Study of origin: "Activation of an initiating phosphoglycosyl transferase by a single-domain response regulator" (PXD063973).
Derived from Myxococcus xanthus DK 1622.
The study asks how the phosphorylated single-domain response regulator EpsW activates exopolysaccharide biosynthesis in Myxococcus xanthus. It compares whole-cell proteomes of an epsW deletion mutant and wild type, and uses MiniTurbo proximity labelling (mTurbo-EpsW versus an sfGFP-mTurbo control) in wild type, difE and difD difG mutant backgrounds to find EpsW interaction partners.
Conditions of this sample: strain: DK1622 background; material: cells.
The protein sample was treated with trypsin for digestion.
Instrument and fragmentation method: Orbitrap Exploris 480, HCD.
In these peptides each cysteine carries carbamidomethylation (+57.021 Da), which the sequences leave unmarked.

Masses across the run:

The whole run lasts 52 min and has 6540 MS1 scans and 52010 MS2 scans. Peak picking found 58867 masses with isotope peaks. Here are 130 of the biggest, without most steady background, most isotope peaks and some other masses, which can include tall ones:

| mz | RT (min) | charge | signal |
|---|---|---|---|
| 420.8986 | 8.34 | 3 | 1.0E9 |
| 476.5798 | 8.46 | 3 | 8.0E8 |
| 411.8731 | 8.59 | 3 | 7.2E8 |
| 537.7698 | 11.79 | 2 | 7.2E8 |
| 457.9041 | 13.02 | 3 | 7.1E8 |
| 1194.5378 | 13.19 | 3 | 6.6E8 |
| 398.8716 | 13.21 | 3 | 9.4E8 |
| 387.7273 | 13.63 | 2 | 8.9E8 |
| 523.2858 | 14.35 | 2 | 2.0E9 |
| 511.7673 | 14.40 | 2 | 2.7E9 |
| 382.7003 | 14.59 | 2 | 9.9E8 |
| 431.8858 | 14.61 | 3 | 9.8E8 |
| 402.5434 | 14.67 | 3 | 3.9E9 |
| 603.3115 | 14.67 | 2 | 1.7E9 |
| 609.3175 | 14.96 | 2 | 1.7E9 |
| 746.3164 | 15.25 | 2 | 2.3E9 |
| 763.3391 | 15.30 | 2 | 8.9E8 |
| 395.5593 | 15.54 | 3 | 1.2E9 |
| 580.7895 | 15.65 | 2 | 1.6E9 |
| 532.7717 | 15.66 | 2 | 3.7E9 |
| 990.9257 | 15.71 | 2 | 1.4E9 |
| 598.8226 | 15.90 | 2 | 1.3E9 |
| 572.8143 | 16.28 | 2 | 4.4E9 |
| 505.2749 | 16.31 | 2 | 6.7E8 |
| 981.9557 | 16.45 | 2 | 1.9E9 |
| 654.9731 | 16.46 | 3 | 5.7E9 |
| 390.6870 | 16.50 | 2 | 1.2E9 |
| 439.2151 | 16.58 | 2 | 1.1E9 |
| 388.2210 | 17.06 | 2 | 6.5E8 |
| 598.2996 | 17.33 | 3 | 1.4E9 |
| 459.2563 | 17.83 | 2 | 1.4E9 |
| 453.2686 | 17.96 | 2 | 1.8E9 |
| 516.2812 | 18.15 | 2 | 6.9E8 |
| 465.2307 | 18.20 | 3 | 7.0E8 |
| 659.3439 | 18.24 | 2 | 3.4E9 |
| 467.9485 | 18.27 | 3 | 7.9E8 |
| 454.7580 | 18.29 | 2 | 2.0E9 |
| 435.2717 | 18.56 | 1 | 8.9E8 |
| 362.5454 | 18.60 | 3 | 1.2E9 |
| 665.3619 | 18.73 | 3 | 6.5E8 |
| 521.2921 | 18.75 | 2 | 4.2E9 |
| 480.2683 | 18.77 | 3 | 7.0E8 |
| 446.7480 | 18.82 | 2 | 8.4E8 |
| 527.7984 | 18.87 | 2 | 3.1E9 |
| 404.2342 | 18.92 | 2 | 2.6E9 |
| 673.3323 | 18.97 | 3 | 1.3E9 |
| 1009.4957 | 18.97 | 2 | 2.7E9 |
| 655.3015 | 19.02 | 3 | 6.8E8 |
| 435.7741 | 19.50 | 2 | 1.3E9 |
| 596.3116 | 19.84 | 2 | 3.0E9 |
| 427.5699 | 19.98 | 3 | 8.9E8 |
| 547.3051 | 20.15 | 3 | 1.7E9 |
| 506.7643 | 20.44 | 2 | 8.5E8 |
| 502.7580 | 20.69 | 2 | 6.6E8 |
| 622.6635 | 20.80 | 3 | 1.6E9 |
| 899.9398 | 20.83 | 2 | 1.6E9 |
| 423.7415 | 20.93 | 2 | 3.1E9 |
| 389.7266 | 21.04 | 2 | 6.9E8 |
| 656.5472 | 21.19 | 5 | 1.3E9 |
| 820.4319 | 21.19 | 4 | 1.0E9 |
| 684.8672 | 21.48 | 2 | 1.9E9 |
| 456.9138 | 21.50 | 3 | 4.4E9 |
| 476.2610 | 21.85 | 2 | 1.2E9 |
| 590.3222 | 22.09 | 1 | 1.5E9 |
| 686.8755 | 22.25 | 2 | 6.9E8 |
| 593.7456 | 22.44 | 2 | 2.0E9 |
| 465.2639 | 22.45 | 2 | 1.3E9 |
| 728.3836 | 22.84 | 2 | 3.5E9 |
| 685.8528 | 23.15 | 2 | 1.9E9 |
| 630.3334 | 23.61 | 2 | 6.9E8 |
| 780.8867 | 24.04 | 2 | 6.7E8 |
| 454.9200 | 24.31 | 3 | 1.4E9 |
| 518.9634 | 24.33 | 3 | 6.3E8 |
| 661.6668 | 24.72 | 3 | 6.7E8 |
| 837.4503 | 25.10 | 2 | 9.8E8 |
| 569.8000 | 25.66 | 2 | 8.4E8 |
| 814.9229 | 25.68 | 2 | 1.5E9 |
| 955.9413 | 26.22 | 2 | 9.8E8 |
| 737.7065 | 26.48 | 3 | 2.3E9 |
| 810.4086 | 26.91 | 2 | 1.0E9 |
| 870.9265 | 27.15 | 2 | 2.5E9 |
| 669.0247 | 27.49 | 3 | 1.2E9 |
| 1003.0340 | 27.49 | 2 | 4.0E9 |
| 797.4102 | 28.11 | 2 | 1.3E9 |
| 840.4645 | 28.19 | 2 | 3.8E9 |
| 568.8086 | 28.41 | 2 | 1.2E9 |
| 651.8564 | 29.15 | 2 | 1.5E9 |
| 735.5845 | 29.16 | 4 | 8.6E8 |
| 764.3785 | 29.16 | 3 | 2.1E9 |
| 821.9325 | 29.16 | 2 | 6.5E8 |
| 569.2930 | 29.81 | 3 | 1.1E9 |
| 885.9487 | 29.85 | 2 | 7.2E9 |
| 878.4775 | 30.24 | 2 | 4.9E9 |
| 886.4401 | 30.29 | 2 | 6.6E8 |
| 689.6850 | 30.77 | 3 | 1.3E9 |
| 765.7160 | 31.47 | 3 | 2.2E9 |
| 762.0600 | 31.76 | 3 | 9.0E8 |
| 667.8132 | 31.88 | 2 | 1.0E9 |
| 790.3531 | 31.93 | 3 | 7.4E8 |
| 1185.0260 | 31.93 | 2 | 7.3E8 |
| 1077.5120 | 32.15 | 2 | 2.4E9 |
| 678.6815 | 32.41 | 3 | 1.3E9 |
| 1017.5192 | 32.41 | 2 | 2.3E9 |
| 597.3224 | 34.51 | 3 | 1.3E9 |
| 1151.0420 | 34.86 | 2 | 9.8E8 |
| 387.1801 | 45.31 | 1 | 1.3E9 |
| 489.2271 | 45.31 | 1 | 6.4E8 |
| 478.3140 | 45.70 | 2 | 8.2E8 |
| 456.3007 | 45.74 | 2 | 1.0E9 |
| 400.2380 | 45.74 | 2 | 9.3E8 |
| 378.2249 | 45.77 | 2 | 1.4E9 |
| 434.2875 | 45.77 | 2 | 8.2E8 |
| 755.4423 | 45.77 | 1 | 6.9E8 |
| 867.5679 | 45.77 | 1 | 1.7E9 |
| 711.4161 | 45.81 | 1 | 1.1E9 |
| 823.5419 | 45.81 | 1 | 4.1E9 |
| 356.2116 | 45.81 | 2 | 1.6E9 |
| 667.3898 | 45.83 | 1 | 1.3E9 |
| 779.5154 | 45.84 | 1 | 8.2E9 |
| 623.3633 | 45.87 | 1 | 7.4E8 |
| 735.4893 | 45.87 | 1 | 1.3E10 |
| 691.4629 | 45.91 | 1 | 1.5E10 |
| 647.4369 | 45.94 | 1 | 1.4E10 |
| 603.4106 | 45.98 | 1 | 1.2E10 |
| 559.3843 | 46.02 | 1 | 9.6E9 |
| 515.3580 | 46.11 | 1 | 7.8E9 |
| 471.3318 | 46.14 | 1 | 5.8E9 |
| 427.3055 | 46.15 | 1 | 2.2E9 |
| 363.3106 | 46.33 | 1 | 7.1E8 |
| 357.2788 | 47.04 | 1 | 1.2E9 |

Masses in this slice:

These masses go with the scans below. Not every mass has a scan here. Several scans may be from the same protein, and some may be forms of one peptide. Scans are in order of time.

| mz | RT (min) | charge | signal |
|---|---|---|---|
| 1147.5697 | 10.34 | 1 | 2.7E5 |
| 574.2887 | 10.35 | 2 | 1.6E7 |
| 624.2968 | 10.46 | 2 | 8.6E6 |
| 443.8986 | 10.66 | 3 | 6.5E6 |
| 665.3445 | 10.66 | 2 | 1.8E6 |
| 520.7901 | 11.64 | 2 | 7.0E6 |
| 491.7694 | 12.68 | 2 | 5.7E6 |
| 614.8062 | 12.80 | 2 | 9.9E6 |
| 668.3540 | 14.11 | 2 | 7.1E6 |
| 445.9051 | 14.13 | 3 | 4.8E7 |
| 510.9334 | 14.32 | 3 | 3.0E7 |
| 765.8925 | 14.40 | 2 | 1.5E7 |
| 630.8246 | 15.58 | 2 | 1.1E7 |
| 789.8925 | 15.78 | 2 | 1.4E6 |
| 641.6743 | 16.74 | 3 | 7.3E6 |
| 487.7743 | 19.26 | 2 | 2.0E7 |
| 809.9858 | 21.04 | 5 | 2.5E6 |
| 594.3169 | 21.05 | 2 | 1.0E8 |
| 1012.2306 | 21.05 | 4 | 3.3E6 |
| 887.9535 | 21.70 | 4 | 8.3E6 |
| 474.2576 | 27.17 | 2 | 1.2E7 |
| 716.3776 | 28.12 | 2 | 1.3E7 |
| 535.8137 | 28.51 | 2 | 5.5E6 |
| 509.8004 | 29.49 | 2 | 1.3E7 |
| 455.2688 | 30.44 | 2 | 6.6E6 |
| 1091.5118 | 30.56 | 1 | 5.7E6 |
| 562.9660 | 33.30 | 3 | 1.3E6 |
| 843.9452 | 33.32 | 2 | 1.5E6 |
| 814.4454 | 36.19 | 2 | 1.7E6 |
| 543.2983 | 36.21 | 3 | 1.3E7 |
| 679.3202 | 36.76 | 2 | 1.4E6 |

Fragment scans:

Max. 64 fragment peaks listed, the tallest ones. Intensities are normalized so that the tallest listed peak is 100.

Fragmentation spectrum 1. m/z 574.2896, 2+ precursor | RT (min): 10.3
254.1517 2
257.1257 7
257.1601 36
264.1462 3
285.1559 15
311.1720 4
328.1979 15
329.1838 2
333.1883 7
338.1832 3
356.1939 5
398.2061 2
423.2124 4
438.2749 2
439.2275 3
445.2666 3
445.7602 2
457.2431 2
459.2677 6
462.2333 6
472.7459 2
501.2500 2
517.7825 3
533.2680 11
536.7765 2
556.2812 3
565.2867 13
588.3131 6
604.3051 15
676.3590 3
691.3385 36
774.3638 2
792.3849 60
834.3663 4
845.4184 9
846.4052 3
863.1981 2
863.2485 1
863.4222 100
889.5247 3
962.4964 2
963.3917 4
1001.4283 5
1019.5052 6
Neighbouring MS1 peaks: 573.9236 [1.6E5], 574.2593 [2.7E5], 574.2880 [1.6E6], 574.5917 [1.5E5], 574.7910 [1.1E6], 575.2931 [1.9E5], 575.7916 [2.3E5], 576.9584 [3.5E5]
Call: GAGVATSAAESAR (0.99)
Source protein: GYF domain-containing protein (MXAN_2752, Q1D8Q4)
Annotated peaks:
- y9, 863.4222
- y8, 792.3849
- a4, 257.1601
- y7, 691.3385
- a5, 328.1979
- y6, 604.3051
- b4, 285.1559
- parent-H2O++, 565.2867
- y5, 533.2680
- y9-H2O, 845.4184
- y3, 333.1883
- y11, 1019.5052
- y4, 462.2333
- b5, 356.1939
- y9-H2O++, 423.2124
- b6-H2O, 439.2275
- b5-H2O, 338.1832
- y10-H2O++, 472.7459
- y11-H2O++, 501.2500
- b6, 457.2431
- int GVAT, 329.1838
- y12-H2O++, 536.7765
- y10, 962.4964

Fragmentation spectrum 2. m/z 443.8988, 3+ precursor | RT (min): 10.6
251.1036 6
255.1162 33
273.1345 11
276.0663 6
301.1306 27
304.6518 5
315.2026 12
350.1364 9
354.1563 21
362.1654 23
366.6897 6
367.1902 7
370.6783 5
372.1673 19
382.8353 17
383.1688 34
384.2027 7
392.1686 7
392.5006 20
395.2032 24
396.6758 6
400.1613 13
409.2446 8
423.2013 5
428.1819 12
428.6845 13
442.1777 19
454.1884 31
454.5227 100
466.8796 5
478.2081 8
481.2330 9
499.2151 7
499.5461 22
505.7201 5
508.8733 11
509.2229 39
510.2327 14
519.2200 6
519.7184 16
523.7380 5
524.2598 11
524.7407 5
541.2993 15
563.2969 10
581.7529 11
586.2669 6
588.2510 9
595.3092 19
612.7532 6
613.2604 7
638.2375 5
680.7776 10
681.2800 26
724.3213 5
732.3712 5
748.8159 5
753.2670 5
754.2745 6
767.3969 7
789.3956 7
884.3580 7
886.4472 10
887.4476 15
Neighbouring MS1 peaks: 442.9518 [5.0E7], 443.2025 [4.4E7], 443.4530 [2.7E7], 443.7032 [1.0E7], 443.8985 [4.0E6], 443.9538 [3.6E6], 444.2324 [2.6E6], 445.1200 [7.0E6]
Call: HSVAPAPEPEPAK (0.90)
Source protein: GYF domain-containing protein (MXAN_2752, Q1D8Q4)
Annotated peaks:
- b4, 395.2032
- y5, 541.2993
- y3, 315.2026
- b6, 563.2969
- b9, 886.4472
- b8, 789.3956
- y7, 767.3969
- y7++, 384.2027

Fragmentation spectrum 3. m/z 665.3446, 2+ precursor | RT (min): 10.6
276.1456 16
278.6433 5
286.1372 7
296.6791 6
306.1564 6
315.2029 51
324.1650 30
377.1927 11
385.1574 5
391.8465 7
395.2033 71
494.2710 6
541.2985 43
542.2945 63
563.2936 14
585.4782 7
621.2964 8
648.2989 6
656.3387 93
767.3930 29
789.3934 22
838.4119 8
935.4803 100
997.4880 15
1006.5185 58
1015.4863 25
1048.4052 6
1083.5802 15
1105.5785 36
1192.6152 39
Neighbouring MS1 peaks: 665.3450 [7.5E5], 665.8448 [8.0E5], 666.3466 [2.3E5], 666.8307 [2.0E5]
Same neutral mass as scan 2, at another charge and at about the same time. Shared peaks include that scan's b4, b6, b8, y3, y5 and y7.
Call: HSVAPAPEPEPAK (0.99)
Source protein: GYF domain-containing protein (MXAN_2752, Q1D8Q4)
Annotated peaks:
- y9, 935.4803
- parent-H2O++, 656.3387
- b4, 395.2033
- y10, 1006.5185
- y3, 315.2029
- y5, 541.2985
- y12, 1192.6152
- y11, 1105.5785
- b3, 324.1650
- y7, 767.3930
- b10, 1015.4863
- b8, 789.3934
- b6, 563.2936
- b4-H2O, 377.1927
- b3-H2O, 306.1564

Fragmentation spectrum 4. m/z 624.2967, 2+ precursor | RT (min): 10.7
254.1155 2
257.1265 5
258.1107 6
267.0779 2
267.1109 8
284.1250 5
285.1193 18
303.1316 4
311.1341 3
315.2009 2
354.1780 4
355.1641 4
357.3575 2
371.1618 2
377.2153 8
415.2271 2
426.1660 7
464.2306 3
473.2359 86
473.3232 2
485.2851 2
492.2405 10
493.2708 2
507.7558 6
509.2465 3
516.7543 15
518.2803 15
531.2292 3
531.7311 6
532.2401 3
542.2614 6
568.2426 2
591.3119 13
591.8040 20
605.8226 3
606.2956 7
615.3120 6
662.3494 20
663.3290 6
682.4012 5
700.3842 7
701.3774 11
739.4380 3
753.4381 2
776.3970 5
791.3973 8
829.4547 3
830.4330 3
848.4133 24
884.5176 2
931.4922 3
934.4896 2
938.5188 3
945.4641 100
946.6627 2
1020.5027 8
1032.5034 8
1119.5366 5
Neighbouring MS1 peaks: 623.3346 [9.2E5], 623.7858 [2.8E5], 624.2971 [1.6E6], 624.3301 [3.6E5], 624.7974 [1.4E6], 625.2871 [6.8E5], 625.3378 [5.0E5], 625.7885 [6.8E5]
Call: GASSPGEAVDTTR (0.99)
Source protein: GYF domain-containing protein (MXAN_2752, Q1D8Q4)
Annotated peaks:
- y9, 945.4641
- y9++, 473.2359
- y8, 848.4133
- y6, 662.3494
- b4-H2O, 285.1193
- y10++, 516.7543
- y5, 591.3119
- y4, 492.2405
- y10, 1032.5034
- y3, 377.2153
- y7, 791.3973
- y10-H2O++, 507.7558
- int GEA, 258.1107
- y11, 1119.5366
- int PGE, 284.1250
- int PGEA, 355.1641
- b4, 303.1316
- y9-H2O++, 464.2306
- b7-H2O, 568.2426

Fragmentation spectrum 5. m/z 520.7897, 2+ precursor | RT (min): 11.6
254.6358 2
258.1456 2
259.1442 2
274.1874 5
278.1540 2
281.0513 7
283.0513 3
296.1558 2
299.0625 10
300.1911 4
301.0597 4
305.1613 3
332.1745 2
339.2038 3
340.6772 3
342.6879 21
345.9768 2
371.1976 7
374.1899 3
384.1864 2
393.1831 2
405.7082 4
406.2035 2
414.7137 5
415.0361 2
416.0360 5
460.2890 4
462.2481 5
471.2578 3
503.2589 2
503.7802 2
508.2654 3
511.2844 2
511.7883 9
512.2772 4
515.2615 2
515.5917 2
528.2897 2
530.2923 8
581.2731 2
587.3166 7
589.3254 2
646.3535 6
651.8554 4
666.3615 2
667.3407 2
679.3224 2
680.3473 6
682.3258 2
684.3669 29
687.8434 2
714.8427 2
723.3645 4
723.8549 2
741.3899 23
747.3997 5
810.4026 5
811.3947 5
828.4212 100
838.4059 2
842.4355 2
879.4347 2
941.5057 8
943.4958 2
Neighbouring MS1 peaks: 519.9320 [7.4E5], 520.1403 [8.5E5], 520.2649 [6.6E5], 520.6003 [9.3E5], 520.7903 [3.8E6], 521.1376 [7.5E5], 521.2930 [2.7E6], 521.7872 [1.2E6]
Call: VLSGPGPNATK (0.99)
Source protein: GYF domain-containing protein (MXAN_2752, Q1D8Q4)
Annotated peaks:
- y9, 828.4212
- y7, 684.3669
- y8, 741.3899
- y7++, 342.6879
- parent-H2O++, 511.7883
- y10, 941.5057
- y5, 530.2923
- y6, 587.3166
- y8++, 371.1976
- y9-NH3, 811.3947
- y10-H2O++, 462.2481
- y9-H2O, 810.4026
- y9++, 414.7137
- b3, 300.1911
- parent-NH3++, 512.2772
- y9-H2O++, 405.7082
- y10++, 471.2578
- b4-H2O, 339.2038
- y9-NH3++, 406.2035
- y7-NH3, 667.3407
- y7-H2O, 666.3615
- b6, 511.2844
- int LSG, 258.1456
- int PNAT, 384.1864
Looks chimeric with: VRHDTAMTGEATLR [z=3] - y4 460.2890, b4 508.2654, y6 646.3535, b6 680.3473, y7 747.3997

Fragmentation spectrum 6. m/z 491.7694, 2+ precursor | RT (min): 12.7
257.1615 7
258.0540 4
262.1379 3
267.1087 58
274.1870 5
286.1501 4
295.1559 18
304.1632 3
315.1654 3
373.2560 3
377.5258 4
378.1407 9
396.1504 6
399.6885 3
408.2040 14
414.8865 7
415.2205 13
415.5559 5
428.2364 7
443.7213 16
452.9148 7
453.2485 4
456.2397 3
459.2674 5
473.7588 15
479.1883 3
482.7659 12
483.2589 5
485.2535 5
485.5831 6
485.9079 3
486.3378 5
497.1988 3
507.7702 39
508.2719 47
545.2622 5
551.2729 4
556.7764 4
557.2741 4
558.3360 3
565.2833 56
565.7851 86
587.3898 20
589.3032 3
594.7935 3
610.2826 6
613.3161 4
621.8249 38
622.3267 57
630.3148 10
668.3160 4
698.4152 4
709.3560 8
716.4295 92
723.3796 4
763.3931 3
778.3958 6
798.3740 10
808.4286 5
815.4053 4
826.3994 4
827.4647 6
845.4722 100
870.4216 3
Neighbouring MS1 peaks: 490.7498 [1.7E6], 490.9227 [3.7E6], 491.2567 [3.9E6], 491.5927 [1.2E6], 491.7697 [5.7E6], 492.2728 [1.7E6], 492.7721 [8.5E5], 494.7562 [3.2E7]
Call: HEETLVVR (0.99)
Source protein: dTTP/UTP pyrophosphatase (MXAN_2642, Q1D912)
Annotated peaks:
- y7, 845.4722
- y6, 716.4295
- b2, 267.1087
- y5, 587.3898
- parent-H2O++, 482.7659
- b3-H2O, 378.1407
- b6, 709.3560
- y2-NH3, 257.1615
- y7-H2O, 827.4647
- b5, 610.2826
- b3, 396.1504
- parent-NH3++, 483.2589
- y4, 486.3378
- y2, 274.1870
- y6-H2O, 698.4152
- b4, 497.1988
- y3, 373.2560
- b4-H2O, 479.1883

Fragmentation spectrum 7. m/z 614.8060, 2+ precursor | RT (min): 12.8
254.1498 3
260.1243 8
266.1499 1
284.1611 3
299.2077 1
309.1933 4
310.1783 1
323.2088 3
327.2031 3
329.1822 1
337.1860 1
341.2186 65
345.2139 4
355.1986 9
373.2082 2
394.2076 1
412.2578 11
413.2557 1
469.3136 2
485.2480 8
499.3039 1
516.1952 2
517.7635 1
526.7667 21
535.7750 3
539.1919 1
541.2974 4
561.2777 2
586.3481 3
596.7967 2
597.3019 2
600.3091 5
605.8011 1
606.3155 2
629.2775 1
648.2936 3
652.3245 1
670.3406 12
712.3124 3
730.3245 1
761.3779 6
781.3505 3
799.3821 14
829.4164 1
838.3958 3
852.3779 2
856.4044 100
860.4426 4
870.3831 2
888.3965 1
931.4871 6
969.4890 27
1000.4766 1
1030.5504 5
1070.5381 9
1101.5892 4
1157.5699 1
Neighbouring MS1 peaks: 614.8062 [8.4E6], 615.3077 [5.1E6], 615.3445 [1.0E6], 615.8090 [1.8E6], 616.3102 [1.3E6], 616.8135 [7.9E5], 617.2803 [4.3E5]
Call: ASTLGEEEAPPK (0.99)
Source protein: GYF domain-containing protein (MXAN_2752, Q1D8Q4)
Annotated peaks:
- y8, 856.4044
- y3, 341.2186
- y9, 969.4890
- y10-H2O++, 526.7667
- y7, 799.3821
- y6, 670.3406
- y4, 412.2578
- y10, 1070.5381
- b4-H2O, 355.1986
- y9++, 485.2480
- b3, 260.1243
- y5, 541.2974
- a4, 345.2139
- y8-H2O, 838.3958
- y3-H2O, 323.2088
- y10++, 535.7750
- b4, 373.2082
- b9-H2O, 870.3831
- y11, 1157.5699
- parent-H2O++, 605.8011
- b9, 888.3965
- y6-H2O, 652.3245
- int APP, 266.1499
Looks chimeric with: KAVAVLSEQER [z=2] - b3 299.2077, b5 469.3136, y5 648.2936, y6 761.3779, y7 860.4426, y8 931.4871, y9 1030.5504, y10 1101.5892

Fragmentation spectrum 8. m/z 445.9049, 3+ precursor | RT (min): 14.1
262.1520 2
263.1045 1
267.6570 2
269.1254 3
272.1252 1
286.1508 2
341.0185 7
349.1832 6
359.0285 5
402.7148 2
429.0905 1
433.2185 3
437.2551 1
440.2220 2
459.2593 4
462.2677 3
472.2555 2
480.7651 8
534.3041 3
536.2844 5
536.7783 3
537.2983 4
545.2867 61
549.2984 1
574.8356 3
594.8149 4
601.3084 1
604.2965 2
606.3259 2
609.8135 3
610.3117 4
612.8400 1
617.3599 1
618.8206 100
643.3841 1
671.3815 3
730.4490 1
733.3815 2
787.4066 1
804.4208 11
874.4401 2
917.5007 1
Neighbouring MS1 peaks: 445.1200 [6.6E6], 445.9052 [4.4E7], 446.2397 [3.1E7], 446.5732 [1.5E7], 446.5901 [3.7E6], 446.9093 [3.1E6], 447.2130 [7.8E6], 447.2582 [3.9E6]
Call: VFERPTGSLSSR (0.99)
Source protein: GYF domain-containing protein (MXAN_2752, Q1D8Q4)
Annotated peaks:
- y11++, 618.8206
- y10++, 545.2867
- y8, 804.4208
- y9++, 480.7651
- y3, 349.1832
- y10-H2O++, 536.2844
- y11-NH3++, 610.3117
- y11-H2O++, 609.8135
- y10-NH3++, 536.7783
- int FER, 433.2185
- y4, 462.2677
- y8++, 402.7148
- y6, 606.3259
- int ER, 286.1508
- y9-NH3++, 472.2555
- b8, 874.4401
- y2, 262.1520
- y5, 549.2984
- b7, 787.4066

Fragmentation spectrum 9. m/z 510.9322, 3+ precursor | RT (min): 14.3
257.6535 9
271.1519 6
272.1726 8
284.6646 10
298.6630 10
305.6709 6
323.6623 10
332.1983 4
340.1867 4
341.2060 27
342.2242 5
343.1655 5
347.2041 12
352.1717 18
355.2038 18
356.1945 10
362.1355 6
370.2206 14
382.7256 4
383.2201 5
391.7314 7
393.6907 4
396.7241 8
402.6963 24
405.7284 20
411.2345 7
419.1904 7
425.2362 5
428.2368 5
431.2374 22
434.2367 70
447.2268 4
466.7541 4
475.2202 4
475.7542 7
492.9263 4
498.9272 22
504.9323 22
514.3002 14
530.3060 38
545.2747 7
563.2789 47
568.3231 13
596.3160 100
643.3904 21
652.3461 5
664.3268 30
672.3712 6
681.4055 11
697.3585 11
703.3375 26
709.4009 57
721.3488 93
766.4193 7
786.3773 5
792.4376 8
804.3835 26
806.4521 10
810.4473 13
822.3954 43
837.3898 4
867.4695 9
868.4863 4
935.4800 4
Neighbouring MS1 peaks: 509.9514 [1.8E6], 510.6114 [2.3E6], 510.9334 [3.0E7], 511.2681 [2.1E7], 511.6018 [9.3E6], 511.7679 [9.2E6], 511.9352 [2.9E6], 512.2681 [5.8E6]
Call: GGRVPELTGTESTAR (0.99)
Source protein: GYF domain-containing protein (MXAN_2752, Q1D8Q4)
Annotated peaks:
- b6, 596.3160
- y7, 721.3488
- y4, 434.2367
- b7, 709.4009
- y5, 563.2789
- y8, 822.3954
- y6, 664.3268
- y7-H2O, 703.3375
- y8-H2O, 804.3835
- y8-H2O++, 402.6963
- parent-H2O+++, 504.9323
- b8++, 405.7284
- b7++, 355.2038
- y7-H2O++, 352.1717
- b4, 370.2206
- b8, 810.4473
- a6, 568.3231
- y3, 347.2041
- a7, 681.4055
- y6-H2O++, 323.6623
- b6++, 298.6630
- b9, 867.4695
- b8-H2O, 792.4376
- b8-H2O++, 396.7241
- b10-H2O++, 475.7542
- b3, 271.1519
- b9-H2O++, 425.2362
- a4, 342.2242
- y9, 935.4800
- int PEL, 340.1867
Looks chimeric with: ESYLVQQR [z=2] - y3 431.2374, y4 530.3060, y5 643.3904, y6 806.4521

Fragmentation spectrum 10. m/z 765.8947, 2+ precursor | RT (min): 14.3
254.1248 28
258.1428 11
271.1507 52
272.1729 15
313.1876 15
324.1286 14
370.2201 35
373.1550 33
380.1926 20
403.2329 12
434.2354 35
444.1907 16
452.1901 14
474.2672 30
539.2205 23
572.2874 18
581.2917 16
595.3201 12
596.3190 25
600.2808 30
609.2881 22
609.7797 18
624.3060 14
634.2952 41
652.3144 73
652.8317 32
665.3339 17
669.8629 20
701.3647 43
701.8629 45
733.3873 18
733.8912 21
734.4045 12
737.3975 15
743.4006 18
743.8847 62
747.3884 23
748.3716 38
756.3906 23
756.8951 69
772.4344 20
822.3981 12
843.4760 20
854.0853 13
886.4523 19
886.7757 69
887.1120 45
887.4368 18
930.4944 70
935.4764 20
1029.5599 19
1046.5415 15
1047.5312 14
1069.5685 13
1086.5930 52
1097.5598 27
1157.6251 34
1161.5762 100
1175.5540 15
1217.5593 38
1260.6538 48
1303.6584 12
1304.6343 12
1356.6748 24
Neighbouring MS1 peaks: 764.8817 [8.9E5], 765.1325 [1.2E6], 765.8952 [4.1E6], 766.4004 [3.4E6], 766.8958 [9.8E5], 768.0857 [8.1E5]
The same neutral mass as scan 9, in a different charge state and at about the same time. The peaks in common include scan 9's b3, b4, b6, y4, y8 and y9.
Call: GGRVPELTGTESTAR (0.99)
Source protein: GYF domain-containing protein (MXAN_2752, Q1D8Q4)
Annotated peaks:
- y11, 1161.5762
- parent-H2O++, 756.8951
- b3, 271.1507
- y12, 1260.6538
- b4, 370.2201
- y4, 434.2354
- b3-NH3, 254.1248
- b11, 1097.5598
- b6, 596.3190
- b14, 1356.6748
- y9, 935.4764
- y11-H2O++, 572.2874
- y11++, 581.2917
- y14++, 737.3975
- a11, 1069.5685
- y8, 822.3981

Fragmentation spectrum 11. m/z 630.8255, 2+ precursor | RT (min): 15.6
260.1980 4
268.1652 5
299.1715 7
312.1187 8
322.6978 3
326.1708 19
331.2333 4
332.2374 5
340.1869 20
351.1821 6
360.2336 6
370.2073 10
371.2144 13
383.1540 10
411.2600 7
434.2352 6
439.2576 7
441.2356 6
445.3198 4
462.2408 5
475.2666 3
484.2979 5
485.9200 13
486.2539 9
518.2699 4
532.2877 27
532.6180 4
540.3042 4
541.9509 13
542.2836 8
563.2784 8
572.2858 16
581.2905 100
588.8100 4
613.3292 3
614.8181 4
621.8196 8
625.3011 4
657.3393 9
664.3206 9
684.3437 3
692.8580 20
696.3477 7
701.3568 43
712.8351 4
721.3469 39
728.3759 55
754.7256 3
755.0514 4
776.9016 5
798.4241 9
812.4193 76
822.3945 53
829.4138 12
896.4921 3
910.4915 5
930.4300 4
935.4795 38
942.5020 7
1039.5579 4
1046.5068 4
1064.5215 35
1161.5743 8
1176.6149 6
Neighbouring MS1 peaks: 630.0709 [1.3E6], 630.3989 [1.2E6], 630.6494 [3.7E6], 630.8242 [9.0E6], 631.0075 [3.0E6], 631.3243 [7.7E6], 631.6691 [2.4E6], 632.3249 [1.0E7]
Compared with scan 9, this peptide measures about 270.14 Da lighter. Recurring here: that scan's y4, y5, y6, y7, y8 and y9. Moved by the same mass: that scan's b6 to 326.1708 (b3 here), b7 to 439.2576 (b4 here), b8 to 540.3042 (b5 here).
Call: VPELTGTESTAR (0.99)
Source protein: GYF domain-containing protein (MXAN_2752, Q1D8Q4)
Annotated peaks:
- y11++, 581.2905
- y8, 822.3945
- y7, 721.3469
- y9, 935.4795
- y10, 1064.5215
- int PEL, 340.1869
- b3, 326.1708
- y11-H2O++, 572.2858
- y6, 664.3206
- y11, 1161.5743
- y5, 563.2784
- parent-H2O++, 621.8196
- b4, 439.2576
- a4, 411.2600
- y4, 434.2352
- int PELT, 441.2356
- b5, 540.3042
- y10-H2O, 1046.5068

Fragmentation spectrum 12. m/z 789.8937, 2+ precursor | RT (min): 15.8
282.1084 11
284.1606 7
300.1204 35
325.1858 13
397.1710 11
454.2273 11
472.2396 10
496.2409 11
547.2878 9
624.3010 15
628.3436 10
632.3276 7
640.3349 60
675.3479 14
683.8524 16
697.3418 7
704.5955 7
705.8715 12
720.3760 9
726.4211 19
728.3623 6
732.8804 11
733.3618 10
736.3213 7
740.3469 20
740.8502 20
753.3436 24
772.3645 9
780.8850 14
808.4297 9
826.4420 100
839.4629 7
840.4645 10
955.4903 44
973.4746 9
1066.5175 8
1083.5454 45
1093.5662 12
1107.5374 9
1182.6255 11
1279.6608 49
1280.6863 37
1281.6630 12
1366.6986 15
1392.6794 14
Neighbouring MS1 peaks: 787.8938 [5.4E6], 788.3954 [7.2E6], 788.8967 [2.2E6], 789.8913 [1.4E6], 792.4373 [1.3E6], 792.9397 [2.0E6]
Call: DPSPVQEPTRPSTPA (0.99)
Source protein: GYF domain-containing protein (MXAN_2752, Q1D8Q4)
Annotated peaks:
- y8, 826.4420
- y12++, 640.3349
- y12, 1279.6608
- y10, 1083.5454
- y9, 955.4903
- b3, 300.1204
- b7, 753.3436
- y13++, 683.8524
- y13, 1366.6986
- b6, 624.3010
- parent-H2O++, 780.8850
- y13-NH3++, 675.3479
- b13, 1392.6794
- int PVQ, 325.1858
- b3-H2O, 282.1084
- y11, 1182.6255
- b5, 496.2409
- b4, 397.1710
- y5-H2O, 454.2273
- y6, 628.3436
- y5, 472.2396
- b10, 1107.5374
- y8-H2O, 808.4297
- y10-NH3, 1066.5175
- int SPV, 284.1606
- b7-NH3, 736.3213

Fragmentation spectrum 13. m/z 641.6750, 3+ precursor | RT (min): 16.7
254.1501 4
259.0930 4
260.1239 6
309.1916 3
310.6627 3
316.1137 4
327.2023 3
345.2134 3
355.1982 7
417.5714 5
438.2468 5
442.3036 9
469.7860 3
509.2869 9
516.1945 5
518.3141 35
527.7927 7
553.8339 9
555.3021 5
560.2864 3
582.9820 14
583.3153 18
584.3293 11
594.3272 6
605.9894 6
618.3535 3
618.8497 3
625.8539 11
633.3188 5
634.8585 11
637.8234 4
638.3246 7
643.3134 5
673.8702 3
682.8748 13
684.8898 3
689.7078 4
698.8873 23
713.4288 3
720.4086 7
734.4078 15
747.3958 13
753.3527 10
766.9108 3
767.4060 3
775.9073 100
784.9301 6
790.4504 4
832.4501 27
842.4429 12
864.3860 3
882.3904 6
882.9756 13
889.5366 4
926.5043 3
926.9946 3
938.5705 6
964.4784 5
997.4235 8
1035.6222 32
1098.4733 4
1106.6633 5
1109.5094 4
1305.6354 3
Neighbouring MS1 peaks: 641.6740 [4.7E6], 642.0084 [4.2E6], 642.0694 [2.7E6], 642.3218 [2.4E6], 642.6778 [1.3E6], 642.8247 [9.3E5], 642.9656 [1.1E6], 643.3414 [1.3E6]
Compared with scan 7, the neutral mass is about 694.41 Da heavier. Shared peaks include scan 7's b3. Shifted by that mass, divided by the ion's charge: scan 7's y3 to 1035.6222 (y10 here), y4 to 1106.6633 (y11 here), y9++ to 832.4501 (y16++ here), y10++ to 882.9756 (y17++ here).
Call: ASTLGEEEAPPKEAAPVVK (0.99)
Source protein: GYF domain-containing protein (MXAN_2752, Q1D8Q4)
Annotated peaks:
- y15++, 775.9073
- y10++, 518.3141
- y10, 1035.6222
- y16++, 832.4501
- y13++, 682.8748
- y14++, 747.3958
- y17++, 882.9756
- y11++, 553.8339
- y4, 442.3036
- b4-H2O, 355.1982
- b3, 260.1239
- int PPKEAA, 594.3272
- y9, 938.5705
- y16+++, 555.3021
- y11, 1106.6633
- int EE, 259.0930
- int GEE, 316.1137
- y12++, 618.3535
- y12++ M+1, 618.8497
- y15-H2O++ M+1, 767.4060
- y9++, 469.7860
- y7, 713.4288
- y15-H2O++, 766.9108
- y13-H2O++, 673.8702
Looks chimeric with: TRVNAIRDQLTQATDEDEAGHPK [z=4] - y4 438.2468, y5 509.2869, y6 638.3246, y7 753.3527, y9 997.4235, y10 1098.4733

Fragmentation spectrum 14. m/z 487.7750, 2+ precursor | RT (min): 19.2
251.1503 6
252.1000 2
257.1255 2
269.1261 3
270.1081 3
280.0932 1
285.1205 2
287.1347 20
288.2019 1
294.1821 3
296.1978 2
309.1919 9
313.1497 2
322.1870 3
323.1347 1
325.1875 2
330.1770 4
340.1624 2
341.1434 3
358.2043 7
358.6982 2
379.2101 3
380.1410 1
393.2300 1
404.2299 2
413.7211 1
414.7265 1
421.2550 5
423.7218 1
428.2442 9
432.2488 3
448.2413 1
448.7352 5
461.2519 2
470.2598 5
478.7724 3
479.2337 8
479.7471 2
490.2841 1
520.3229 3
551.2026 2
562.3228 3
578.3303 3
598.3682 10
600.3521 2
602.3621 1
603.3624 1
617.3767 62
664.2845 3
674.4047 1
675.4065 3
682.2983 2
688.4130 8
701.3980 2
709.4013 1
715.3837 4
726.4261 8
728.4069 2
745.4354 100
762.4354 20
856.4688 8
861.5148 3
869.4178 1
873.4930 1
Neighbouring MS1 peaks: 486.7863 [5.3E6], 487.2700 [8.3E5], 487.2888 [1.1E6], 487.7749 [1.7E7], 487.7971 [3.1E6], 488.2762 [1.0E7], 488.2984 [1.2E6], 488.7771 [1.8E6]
Call: TQGAPVVFR (0.99)
Source protein: GYF domain-containing protein (MXAN_2752, Q1D8Q4)
Annotated peaks:
- y7, 745.4354
- y5, 617.3767
- b3, 287.1347
- y5++, 309.1919
- y8-NH3, 856.4688
- y6, 688.4130
- y3, 421.2550
- b3-H2O, 269.1261
- y4, 520.3229
- b3-NH3, 270.1081
- b4-NH3, 341.1434
- y2, 322.1870
- parent-H2O++, 478.7724
- y5-NH3, 600.3521
- int QGA, 257.1255
- int PVV, 296.1978
- y7-NH3, 728.4069
- int GAPV, 325.1875
- b4-H2O, 340.1624
- y3-NH3, 404.2299
- y8, 873.4930

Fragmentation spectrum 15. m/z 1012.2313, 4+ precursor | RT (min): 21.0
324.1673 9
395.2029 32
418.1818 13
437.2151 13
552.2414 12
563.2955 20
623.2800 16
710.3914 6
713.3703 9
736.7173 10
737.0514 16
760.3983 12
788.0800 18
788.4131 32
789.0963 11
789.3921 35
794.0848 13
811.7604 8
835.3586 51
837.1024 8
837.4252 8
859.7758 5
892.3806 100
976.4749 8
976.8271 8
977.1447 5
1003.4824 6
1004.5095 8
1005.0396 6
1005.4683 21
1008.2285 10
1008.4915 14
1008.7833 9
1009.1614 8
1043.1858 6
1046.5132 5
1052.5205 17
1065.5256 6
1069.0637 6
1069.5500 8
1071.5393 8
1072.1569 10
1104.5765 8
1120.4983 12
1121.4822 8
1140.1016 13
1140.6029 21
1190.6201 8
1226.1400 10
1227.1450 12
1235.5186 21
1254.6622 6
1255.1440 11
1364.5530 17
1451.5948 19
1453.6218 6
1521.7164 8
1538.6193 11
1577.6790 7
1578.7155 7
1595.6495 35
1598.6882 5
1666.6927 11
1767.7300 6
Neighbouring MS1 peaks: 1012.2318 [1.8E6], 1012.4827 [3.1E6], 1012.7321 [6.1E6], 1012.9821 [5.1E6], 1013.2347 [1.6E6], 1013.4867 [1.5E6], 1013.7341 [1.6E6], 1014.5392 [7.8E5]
Compared with scan 3, this peptide measures about 2716.22 Da heavier. The peaks in common include scan 3's b3, b4, b6 and b8.
Call: HSVAPAPEPEPAKRPATTVAEAATAGSSEDDLGPDADFDR (0.99)
Source protein: GYF domain-containing protein (MXAN_2752, Q1D8Q4)
Annotated peaks:
- y8, 892.3806
- y7, 835.3586
- y15, 1595.6495
- b8, 789.3921
- b4, 395.2029
- y9, 1005.4683
- y11, 1235.5186
- b23++ M+1, 1140.6029
- b6, 563.2955
- y13, 1451.5948
- y12, 1364.5530
- y5, 623.2800
- b22+++ M+1, 737.0514
- b23++, 1140.1016
- y3, 437.2151
- b24+++, 794.0848
- y7++, 418.1818
- y4, 552.2414
- b23+++, 760.3983
- y10, 1120.4983
- y16, 1666.6927
- y14, 1538.6193
- b25++, 1226.1400
- b22+++, 736.7173
- b3, 324.1673
- b24++, 1190.6201
- b22++, 1104.5765
- b26++, 1254.6622
- y17, 1767.7300
- b21++, 1069.0637

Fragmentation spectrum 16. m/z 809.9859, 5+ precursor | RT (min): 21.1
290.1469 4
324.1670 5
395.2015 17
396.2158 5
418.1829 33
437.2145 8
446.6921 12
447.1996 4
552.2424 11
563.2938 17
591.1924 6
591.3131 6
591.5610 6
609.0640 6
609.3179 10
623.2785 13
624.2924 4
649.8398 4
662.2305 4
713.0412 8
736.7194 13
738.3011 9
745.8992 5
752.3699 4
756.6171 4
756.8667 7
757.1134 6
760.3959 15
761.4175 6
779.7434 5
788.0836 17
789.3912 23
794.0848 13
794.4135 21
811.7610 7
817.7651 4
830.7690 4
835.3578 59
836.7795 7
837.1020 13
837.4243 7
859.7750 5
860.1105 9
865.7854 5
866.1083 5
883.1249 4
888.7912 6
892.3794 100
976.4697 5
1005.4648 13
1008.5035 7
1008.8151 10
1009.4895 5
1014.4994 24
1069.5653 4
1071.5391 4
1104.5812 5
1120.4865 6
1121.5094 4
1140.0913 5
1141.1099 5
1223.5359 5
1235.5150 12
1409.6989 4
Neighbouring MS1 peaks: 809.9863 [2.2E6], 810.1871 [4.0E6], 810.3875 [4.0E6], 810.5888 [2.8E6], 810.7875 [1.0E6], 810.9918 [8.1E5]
Same neutral mass as scan 15, in a different charge state and at about the same time. Shared peaks include that scan's y4, y5, y7, y7++, y8, y9, y10 and y11.
Call: HSVAPAPEPEPAKRPATTVAEAATAGSSEDDLGPDADFDR (0.99)
Source protein: GYF domain-containing protein (MXAN_2752, Q1D8Q4)
Annotated peaks:
- y8, 892.3794
- y7, 835.3578
- y7++, 418.1829
- b31+++, 1014.4994
- b8, 789.3912
- b24+++ M+1, 794.4135
- b6, 563.2938
- b4, 395.2015
- b23+++, 760.3959
- b22+++, 736.7194
- y9, 1005.4648
- b24+++, 794.0848
- y5, 623.2785
- y8++, 446.6921
- y11, 1235.5150
- y4, 552.2424
- y6, 738.3011
- b21+++, 713.0412
- y3, 437.2145
- b26+++, 836.7795
- y10, 1120.4865
- b22++, 1104.5812
- b23++, 1140.0913
- b3, 324.1670
- b27+++, 865.7854
- y2, 290.1469
- b25+++, 817.7651

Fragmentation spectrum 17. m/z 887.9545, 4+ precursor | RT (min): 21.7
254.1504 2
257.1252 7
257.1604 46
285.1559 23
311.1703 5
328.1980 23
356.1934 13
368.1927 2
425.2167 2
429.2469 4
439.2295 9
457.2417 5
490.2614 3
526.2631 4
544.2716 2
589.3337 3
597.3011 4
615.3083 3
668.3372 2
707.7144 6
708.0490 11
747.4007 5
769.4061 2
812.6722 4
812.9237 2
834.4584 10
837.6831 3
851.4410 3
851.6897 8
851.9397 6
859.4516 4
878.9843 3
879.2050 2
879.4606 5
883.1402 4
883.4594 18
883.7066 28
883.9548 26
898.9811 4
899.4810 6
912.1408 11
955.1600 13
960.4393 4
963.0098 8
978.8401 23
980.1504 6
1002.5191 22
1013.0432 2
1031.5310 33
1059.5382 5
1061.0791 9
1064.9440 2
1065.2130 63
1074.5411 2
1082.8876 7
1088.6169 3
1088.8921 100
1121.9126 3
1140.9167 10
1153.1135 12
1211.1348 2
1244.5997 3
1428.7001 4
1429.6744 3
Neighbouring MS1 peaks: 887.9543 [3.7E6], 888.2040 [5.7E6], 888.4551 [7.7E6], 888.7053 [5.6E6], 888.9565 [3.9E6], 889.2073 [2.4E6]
Against scan 1, the neutral mass is about 2401.22 Da heavier. Recurring here: scan 1's b4, b5 and b6.
Call: GAGVATSAAESARDPSPVQEPTRPSTPALSAVSVER (0.99)
Source protein: GYF domain-containing protein (MXAN_2752, Q1D8Q4)
Annotated peaks:
- y32+++, 1088.8921
- y31+++, 1065.2130
- a4, 257.1604
- y30+++, 1031.5310
- parent-NH3++++, 883.7066
- parent-NH3++++ M+1, 883.9548
- y28+++, 978.8401
- b4, 285.1559
- a5, 328.1980
- y29+++, 1002.5191
- parent-H2O++++, 883.4594
- b5, 356.1934
- y27+++, 955.1600
- y22++, 1153.1135
- y20+++ M+1, 708.0490
- y26+++, 912.1408
- y16++, 834.4584
- y34+++, 1140.9167
- y20++, 1061.0791
- b6-H2O, 439.2295
- y18++, 963.0098
- y20+++, 707.7144
- y17++ M+1, 899.4810
- y7, 747.4007
- b6, 457.2417
- a6, 429.2469
- y25+++, 883.1402
- y17++, 898.9811
- b8-H2O, 597.3011
- b7-H2O, 526.2631
- y24+++, 859.4516
- y4, 490.2614
- y33+++, 1121.9126
- y5, 589.3337
- b14, 1244.5997
- b8, 615.3083
- b7, 544.2716
- b9-H2O, 668.3372

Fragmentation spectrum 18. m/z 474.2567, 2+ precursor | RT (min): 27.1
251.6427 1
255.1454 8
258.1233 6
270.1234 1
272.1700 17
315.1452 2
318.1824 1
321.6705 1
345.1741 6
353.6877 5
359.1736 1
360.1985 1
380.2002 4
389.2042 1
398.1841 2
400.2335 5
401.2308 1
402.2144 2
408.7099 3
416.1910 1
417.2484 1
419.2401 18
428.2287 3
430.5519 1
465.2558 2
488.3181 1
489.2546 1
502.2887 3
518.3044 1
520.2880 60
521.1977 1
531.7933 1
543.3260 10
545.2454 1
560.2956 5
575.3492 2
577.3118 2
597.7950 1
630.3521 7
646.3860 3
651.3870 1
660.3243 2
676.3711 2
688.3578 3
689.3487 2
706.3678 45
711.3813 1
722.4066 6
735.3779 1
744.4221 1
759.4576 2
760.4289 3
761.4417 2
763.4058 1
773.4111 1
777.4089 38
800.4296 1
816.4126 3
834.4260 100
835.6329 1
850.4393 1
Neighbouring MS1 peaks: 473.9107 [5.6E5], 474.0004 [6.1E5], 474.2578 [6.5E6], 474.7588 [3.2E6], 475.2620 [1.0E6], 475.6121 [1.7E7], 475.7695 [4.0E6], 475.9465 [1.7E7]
Call: IGAWTFPR (0.99)
Source protein: GYF domain-containing protein (MXAN_2752, Q1D8Q4)
Annotated peaks:
- y7, 834.4260
- y4, 520.2880
- y5, 706.3678
- y6, 777.4089
- y3, 419.2401
- y2, 272.1700
- y2-NH3, 255.1454
- y5-NH3++, 345.1741
- int AW, 258.1233
- a4, 400.2335
- y5++, 353.6877
- y6-H2O++, 380.2002
- y7-H2O, 816.4126
- b4, 428.2287
- y5-H2O, 688.3578
- y7-H2O++, 408.7099
- parent-H2O++, 465.2558
- y3-NH3, 402.2144
- int GAW, 315.1452
- y4-H2O++, 251.6427
- int GAWT, 416.1910
- y6++, 389.2042
- int AWT, 359.1736
- y3-H2O, 401.2308

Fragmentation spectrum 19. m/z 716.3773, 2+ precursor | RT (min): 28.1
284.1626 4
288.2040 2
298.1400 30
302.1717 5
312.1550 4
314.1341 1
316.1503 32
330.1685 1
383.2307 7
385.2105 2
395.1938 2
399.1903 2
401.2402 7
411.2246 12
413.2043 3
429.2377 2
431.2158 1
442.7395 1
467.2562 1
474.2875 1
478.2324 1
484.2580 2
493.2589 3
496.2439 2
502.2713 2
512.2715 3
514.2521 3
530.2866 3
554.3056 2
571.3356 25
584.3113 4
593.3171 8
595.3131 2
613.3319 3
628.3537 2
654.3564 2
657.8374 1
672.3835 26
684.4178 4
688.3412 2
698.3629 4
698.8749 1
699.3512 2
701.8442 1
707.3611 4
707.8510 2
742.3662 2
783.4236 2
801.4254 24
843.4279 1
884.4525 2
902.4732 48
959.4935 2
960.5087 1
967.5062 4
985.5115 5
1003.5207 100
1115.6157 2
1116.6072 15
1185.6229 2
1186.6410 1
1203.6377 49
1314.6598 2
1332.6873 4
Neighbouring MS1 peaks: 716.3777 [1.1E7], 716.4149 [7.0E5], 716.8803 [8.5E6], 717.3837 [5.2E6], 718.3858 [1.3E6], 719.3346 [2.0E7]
Call: VESITTETPWLR (0.99)
Source protein: GYF domain-containing protein (MXAN_2752, Q1D8Q4)
Annotated peaks:
- y8, 1003.5207
- y10, 1203.6377
- y7, 902.4732
- b3, 316.1503
- b3-H2O, 298.1400
- y5, 672.3835
- y4, 571.3356
- y6, 801.4254
- y9, 1116.6072
- b4-H2O, 411.2246
- y10-H2O++, 593.3171
- a4, 401.2402
- y8-H2O, 985.5115
- int SIT, 302.1717
- int ESI-H2O, 312.1550
- int SIT-H2O, 284.1626
- y11, 1332.6873
- b5-H2O, 512.2715
- b5, 530.2866
- y8-H2O++, 493.2589
- y10-H2O, 1185.6229
- b4, 429.2377
- y2, 288.2040
- y4-NH3, 554.3056
- y11-H2O, 1314.6598
- b7-H2O, 742.3662
- y6-H2O, 783.4236
- int ESI, 330.1685
- int ESIT, 431.2158
- y11-H2O++, 657.8374
- y3, 474.2875
- y7-H2O++, 442.7395

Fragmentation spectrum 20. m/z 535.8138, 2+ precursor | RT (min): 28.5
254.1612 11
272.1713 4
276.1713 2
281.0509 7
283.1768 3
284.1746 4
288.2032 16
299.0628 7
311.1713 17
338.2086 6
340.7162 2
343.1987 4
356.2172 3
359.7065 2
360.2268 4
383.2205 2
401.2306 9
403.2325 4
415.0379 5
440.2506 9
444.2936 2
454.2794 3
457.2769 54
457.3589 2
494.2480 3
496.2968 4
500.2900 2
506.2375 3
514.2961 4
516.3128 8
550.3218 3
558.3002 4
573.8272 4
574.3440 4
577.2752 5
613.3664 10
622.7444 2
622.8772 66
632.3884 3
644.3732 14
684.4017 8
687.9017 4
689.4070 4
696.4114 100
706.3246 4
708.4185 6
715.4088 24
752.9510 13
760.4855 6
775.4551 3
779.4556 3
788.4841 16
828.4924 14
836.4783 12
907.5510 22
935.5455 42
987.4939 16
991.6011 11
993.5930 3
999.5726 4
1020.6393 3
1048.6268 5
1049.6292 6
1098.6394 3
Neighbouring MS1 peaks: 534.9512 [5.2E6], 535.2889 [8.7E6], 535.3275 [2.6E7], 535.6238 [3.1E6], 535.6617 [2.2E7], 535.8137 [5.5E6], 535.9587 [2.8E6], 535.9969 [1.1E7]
Call: ELLAQLDIR (0.90)
Source protein: dTTP/UTP pyrophosphatase (MXAN_2642, Q1D912)
Annotated peaks:
- y6, 715.4088
- y2, 288.2032
- y7, 828.4924
- y5, 644.3732
- y4, 516.3128
- b3-H2O, 338.2086
- y3, 403.2325
- b3, 356.2172
Looks chimeric with: VIFPRPPLAGVPNVK [z=3] - b3 360.2268, b4 457.2769, y6 613.3664, y7 684.4017, b9 991.6011, b10 1048.6268

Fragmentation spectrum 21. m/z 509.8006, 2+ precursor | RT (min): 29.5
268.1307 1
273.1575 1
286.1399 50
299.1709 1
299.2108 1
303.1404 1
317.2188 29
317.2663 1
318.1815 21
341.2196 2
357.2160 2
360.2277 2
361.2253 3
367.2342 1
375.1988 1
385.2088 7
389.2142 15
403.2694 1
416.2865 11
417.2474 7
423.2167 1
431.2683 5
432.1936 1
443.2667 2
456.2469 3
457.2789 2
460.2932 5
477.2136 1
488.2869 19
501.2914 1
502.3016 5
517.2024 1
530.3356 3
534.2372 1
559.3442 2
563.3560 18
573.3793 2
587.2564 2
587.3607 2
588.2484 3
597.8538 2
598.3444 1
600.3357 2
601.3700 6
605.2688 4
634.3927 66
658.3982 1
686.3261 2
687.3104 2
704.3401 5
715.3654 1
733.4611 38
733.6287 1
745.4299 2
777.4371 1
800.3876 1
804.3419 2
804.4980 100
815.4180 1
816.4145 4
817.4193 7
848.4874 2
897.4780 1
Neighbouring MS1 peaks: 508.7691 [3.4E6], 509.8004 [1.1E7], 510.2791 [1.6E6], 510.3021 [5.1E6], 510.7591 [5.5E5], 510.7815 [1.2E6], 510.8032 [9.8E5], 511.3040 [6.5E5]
Call: DVAVAFVIGK (0.99)
Source protein: GYF domain-containing protein (MXAN_2752, Q1D8Q4)
Annotated peaks:
- y8, 804.4980
- y6, 634.3927
- b3, 286.1399
- y7, 733.4611
- y3, 317.2188
- int VAF, 318.1815
- y5, 563.3560
- y4, 416.2865
- int VAFV, 417.2474
- b4, 385.2088
- int AFVI, 431.2683
- b5, 456.2469
- a4, 357.2160
- int VAVA, 341.2196
- int FVI, 360.2277
- parent-NH3++, 501.2914
- b3-H2O, 268.1307
- y7++, 367.2342

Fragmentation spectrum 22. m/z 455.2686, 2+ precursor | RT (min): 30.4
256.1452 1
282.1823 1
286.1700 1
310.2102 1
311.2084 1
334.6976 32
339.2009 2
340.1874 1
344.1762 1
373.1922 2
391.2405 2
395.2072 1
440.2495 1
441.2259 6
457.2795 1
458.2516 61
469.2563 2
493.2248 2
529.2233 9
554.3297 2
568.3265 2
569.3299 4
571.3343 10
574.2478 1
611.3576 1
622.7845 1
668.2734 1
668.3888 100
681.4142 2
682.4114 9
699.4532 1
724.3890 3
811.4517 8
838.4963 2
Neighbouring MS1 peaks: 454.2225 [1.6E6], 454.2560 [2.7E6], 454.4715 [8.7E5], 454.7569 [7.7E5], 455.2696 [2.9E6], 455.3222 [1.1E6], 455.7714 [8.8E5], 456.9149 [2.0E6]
Call: AGLPLPWR (0.99)
Source protein: dTTP/UTP pyrophosphatase (MXAN_2642, Q1D912)
Annotated peaks:
- y5, 668.3888
- y3, 458.2516
- y5++, 334.6976
- y4, 571.3343
- y3-NH3, 441.2259
- b4, 339.2009
- y7, 838.4963
- y6++, 391.2405
- y4++, 286.1700
- a4, 311.2084
- y2-NH3, 344.1762

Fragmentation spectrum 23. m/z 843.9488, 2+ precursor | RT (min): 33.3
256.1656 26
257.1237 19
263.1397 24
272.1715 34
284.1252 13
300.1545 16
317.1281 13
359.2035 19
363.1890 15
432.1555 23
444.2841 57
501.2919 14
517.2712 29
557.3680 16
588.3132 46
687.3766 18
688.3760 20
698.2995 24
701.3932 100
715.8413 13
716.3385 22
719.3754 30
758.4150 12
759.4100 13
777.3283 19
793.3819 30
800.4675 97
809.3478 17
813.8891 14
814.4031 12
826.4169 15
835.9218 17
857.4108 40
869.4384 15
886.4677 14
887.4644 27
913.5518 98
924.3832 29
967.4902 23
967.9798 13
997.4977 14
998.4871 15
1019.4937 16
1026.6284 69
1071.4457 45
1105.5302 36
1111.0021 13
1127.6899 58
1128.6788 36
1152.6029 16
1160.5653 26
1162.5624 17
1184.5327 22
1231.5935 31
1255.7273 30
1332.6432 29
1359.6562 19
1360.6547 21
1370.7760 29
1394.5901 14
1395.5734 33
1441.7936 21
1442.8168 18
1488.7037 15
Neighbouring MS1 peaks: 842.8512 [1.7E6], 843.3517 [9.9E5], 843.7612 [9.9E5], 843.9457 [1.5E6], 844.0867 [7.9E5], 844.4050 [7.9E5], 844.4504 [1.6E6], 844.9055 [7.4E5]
Call: MNADQTLLVLASASPR (0.99)
Source protein: dTTP/UTP pyrophosphatase (MXAN_2642, Q1D912)
Annotated peaks:
- y7, 701.3932
- y9, 913.5518
- y8, 800.4675
- y10, 1026.6284
- y11, 1127.6899
- y6, 588.3132
- y2, 272.1715
- y12, 1255.7273
- y13, 1370.7760
- y5, 517.2712
- b4, 432.1555
- y14, 1441.7936
- y3, 359.2035
- b11-H2O, 1152.6029
- b3, 317.1281
Looks chimeric with: TPEGAAYTFSWLTDK [z=2] - y3 363.1890, y8 997.4977, y9 1160.5653, y10 1231.5935, y12 1359.6562, y13 1488.7037

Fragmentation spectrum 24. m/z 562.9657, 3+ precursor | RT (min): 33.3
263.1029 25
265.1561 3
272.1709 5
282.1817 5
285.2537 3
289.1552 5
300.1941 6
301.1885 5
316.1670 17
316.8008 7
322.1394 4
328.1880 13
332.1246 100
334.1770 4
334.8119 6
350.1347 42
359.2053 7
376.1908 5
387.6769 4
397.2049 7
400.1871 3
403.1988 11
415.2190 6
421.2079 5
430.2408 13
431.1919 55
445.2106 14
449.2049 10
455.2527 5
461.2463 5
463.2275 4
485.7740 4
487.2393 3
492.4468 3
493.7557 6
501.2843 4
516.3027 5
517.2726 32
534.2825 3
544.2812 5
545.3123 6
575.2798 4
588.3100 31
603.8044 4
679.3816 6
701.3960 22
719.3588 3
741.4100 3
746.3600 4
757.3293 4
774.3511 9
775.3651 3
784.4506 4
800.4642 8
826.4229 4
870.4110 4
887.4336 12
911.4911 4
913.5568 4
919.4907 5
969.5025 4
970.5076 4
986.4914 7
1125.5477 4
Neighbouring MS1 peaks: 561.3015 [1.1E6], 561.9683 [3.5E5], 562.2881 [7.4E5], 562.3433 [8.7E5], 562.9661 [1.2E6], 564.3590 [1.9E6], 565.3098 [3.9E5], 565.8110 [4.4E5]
Same neutral mass as scan 23, in a different charge state and at about the same time. The peaks in common include that scan's y2, y3, y5, y6, y7, y8 and y9.
Call: MNADQTLLVLASASPR (0.99)
Source protein: dTTP/UTP pyrophosphatase (MXAN_2642, Q1D912)
Annotated peaks:
- y5, 517.2726
- y6, 588.3100
- y7, 701.3960
- y4, 430.2408
- b8, 887.4336
- b7, 774.3511
- y8, 800.4642
- b9, 986.4914
- y3, 359.2053
- y2, 272.1709
- y9, 913.5568
- b8-NH3, 870.4110
- b7-NH3, 757.3293

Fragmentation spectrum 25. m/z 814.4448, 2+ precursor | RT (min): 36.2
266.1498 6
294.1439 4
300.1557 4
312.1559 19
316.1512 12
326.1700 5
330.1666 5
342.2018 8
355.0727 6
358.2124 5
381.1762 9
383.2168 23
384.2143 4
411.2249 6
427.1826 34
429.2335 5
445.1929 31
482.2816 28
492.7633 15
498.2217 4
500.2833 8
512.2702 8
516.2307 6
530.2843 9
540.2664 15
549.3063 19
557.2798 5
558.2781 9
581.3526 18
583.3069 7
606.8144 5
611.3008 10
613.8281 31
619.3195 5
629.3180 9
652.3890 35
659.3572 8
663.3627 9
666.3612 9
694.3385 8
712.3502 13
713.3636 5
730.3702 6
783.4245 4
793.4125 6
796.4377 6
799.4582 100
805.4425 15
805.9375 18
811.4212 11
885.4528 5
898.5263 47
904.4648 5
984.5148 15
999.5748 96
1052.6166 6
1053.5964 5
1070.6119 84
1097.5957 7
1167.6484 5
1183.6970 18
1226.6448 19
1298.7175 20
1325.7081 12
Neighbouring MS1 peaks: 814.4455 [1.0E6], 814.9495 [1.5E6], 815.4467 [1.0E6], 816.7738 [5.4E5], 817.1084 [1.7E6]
Call: ESLDLATVFAVVHAR (0.99)
Source protein: GYF domain-containing protein (MXAN_2752, Q1D8Q4)
Annotated peaks:
- y7, 799.4582
- y9, 999.5748
- y10, 1070.6119
- y8, 898.5263
- y6, 652.3890
- b4-H2O, 427.1826
- b4, 445.1929
- y4, 482.2816
- y3, 383.2168
- y12, 1298.7175
- b3-H2O, 312.1559
- y5, 581.3526
- y11, 1183.6970
- parent-NH3++, 805.9375
- b5-H2O, 540.2664
- parent-H2O++, 805.4425
- b7-H2O, 712.3502
- int SLD, 316.1512
- b8-H2O, 811.4212
- b6-H2O, 611.3008
- a5, 530.2843
- b6, 629.3180
- b5, 558.2781
- int LDL, 342.2018
- b3, 330.1666
- int SLDL, 429.2335
- int DLA, 300.1557
Looks chimeric with: LREM[Oxidation]IPEVLEVVSV [z=2] - b5 659.3572, b7 885.4528, b8 984.5148, b10 1226.6448, b11 1325.7081

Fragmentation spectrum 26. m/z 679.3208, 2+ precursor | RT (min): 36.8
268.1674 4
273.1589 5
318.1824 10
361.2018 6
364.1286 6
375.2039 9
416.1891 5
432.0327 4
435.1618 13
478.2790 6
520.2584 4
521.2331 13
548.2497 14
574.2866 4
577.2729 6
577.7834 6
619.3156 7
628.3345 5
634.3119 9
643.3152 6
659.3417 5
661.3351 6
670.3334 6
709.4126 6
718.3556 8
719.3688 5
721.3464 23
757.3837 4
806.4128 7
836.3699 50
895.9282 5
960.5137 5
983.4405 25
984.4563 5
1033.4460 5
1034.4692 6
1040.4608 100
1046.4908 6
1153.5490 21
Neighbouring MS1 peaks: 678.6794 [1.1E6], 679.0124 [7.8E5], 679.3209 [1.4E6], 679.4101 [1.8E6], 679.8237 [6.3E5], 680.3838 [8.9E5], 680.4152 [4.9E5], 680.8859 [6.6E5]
Call: GFLGFDSLCWR (0.99)
Source protein: GYF domain-containing protein (MXAN_2752, Q1D8Q4)
Annotated peaks:
- y8, 1040.4608
- y6, 836.3699
- y7, 983.4405
- y5, 721.3464
- y9, 1153.5490
- y3, 521.2331
- b3, 318.1824
- y4, 634.3119
- b4, 375.2039
- y2, 361.2018
- y9++, 577.2729

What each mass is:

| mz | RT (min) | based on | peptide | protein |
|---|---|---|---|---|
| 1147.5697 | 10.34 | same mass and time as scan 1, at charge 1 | GAGVATSAAESAR | GYF domain-containing protein (Q1D8Q4) |
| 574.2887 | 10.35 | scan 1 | GAGVATSAAESAR | GYF domain-containing protein (Q1D8Q4) |
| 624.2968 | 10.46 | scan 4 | GASSPGEAVDTTR | GYF domain-containing protein (Q1D8Q4) |
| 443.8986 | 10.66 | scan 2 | HSVAPAPEPEPAK | GYF domain-containing protein (Q1D8Q4) |
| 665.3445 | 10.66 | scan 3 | HSVAPAPEPEPAK | GYF domain-containing protein (Q1D8Q4) |
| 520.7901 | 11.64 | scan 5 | VLSGPGPNATK | GYF domain-containing protein (Q1D8Q4) |
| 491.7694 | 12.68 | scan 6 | HEETLVVR | MXAN_2642 |
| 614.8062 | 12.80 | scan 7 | ASTLGEEEAPPK | GYF domain-containing protein (Q1D8Q4) |
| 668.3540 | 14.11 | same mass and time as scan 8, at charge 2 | VFERPTGSLSSR | GYF domain-containing protein (Q1D8Q4) |
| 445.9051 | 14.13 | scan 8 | VFERPTGSLSSR | GYF domain-containing protein (Q1D8Q4) |
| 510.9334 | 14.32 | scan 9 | GGRVPELTGTESTAR | GYF domain-containing protein (Q1D8Q4) |
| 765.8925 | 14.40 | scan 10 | GGRVPELTGTESTAR | GYF domain-containing protein (Q1D8Q4) |
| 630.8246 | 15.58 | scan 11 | VPELTGTESTAR | GYF domain-containing protein (Q1D8Q4) |
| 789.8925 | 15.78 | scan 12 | DPSPVQEPTRPSTPA | GYF domain-containing protein (Q1D8Q4) |
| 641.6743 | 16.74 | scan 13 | ASTLGEEEAPPKEAAPVVK | GYF domain-containing protein (Q1D8Q4) |
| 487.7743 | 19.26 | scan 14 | TQGAPVVFR | GYF domain-containing protein (Q1D8Q4) |
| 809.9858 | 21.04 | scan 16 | HSVAPAPEPEPAKRPATTVAEAATAGSSEDDLGPDADFDR | GYF domain-containing protein (Q1D8Q4) |
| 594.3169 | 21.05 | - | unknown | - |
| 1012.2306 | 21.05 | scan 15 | HSVAPAPEPEPAKRPATTVAEAATAGSSEDDLGPDADFDR | GYF domain-containing protein (Q1D8Q4) |
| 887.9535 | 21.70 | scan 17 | GAGVATSAAESARDPSPVQEPTRPSTPALSAVSVER | GYF domain-containing protein (Q1D8Q4) |
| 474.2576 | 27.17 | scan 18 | IGAWTFPR | GYF domain-containing protein (Q1D8Q4) |
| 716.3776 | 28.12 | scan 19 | VESITTETPWLR | GYF domain-containing protein (Q1D8Q4) |
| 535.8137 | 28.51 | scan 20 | ELLAQLDIR | MXAN_2642 |
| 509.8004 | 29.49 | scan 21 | DVAVAFVIGK | GYF domain-containing protein (Q1D8Q4) |
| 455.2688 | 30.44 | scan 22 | AGLPLPWR | MXAN_2642 |
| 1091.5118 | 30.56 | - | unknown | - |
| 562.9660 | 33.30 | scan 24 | MNADQTLLVLASASPR | MXAN_2642 |
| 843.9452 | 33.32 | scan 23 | MNADQTLLVLASASPR | MXAN_2642 |
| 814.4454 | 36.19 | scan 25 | ESLDLATVFAVVHAR | GYF domain-containing protein (Q1D8Q4) |
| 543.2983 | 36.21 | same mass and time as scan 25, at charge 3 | ESLDLATVFAVVHAR | GYF domain-containing protein (Q1D8Q4) |
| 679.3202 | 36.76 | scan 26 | GFLGFDSLCWR | GYF domain-containing protein (Q1D8Q4) |

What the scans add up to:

- Scans 1, 2, 3, 4, 5, 7, 8, 9, 10, 11, 12, 13, 14, 15, 16, 17, 18, 19, 21, 25 and 26: 18 peptides of GYF domain-containing protein (MXAN_2752, Q1D8Q4). These scans cover residues 95-113, 140-150, 352-364, 410-460, 474-546, 563-577, 610-621, 633-640 and 643-651 of its 654 residues.
- Scans 6, 20, 22, 23 and 24: 4 peptides of dTTP/UTP pyrophosphatase (MXAN_2642, Q1D912). These scans cover residues 1-16, 19-27, 116-123 and 187-194 of its 196 residues.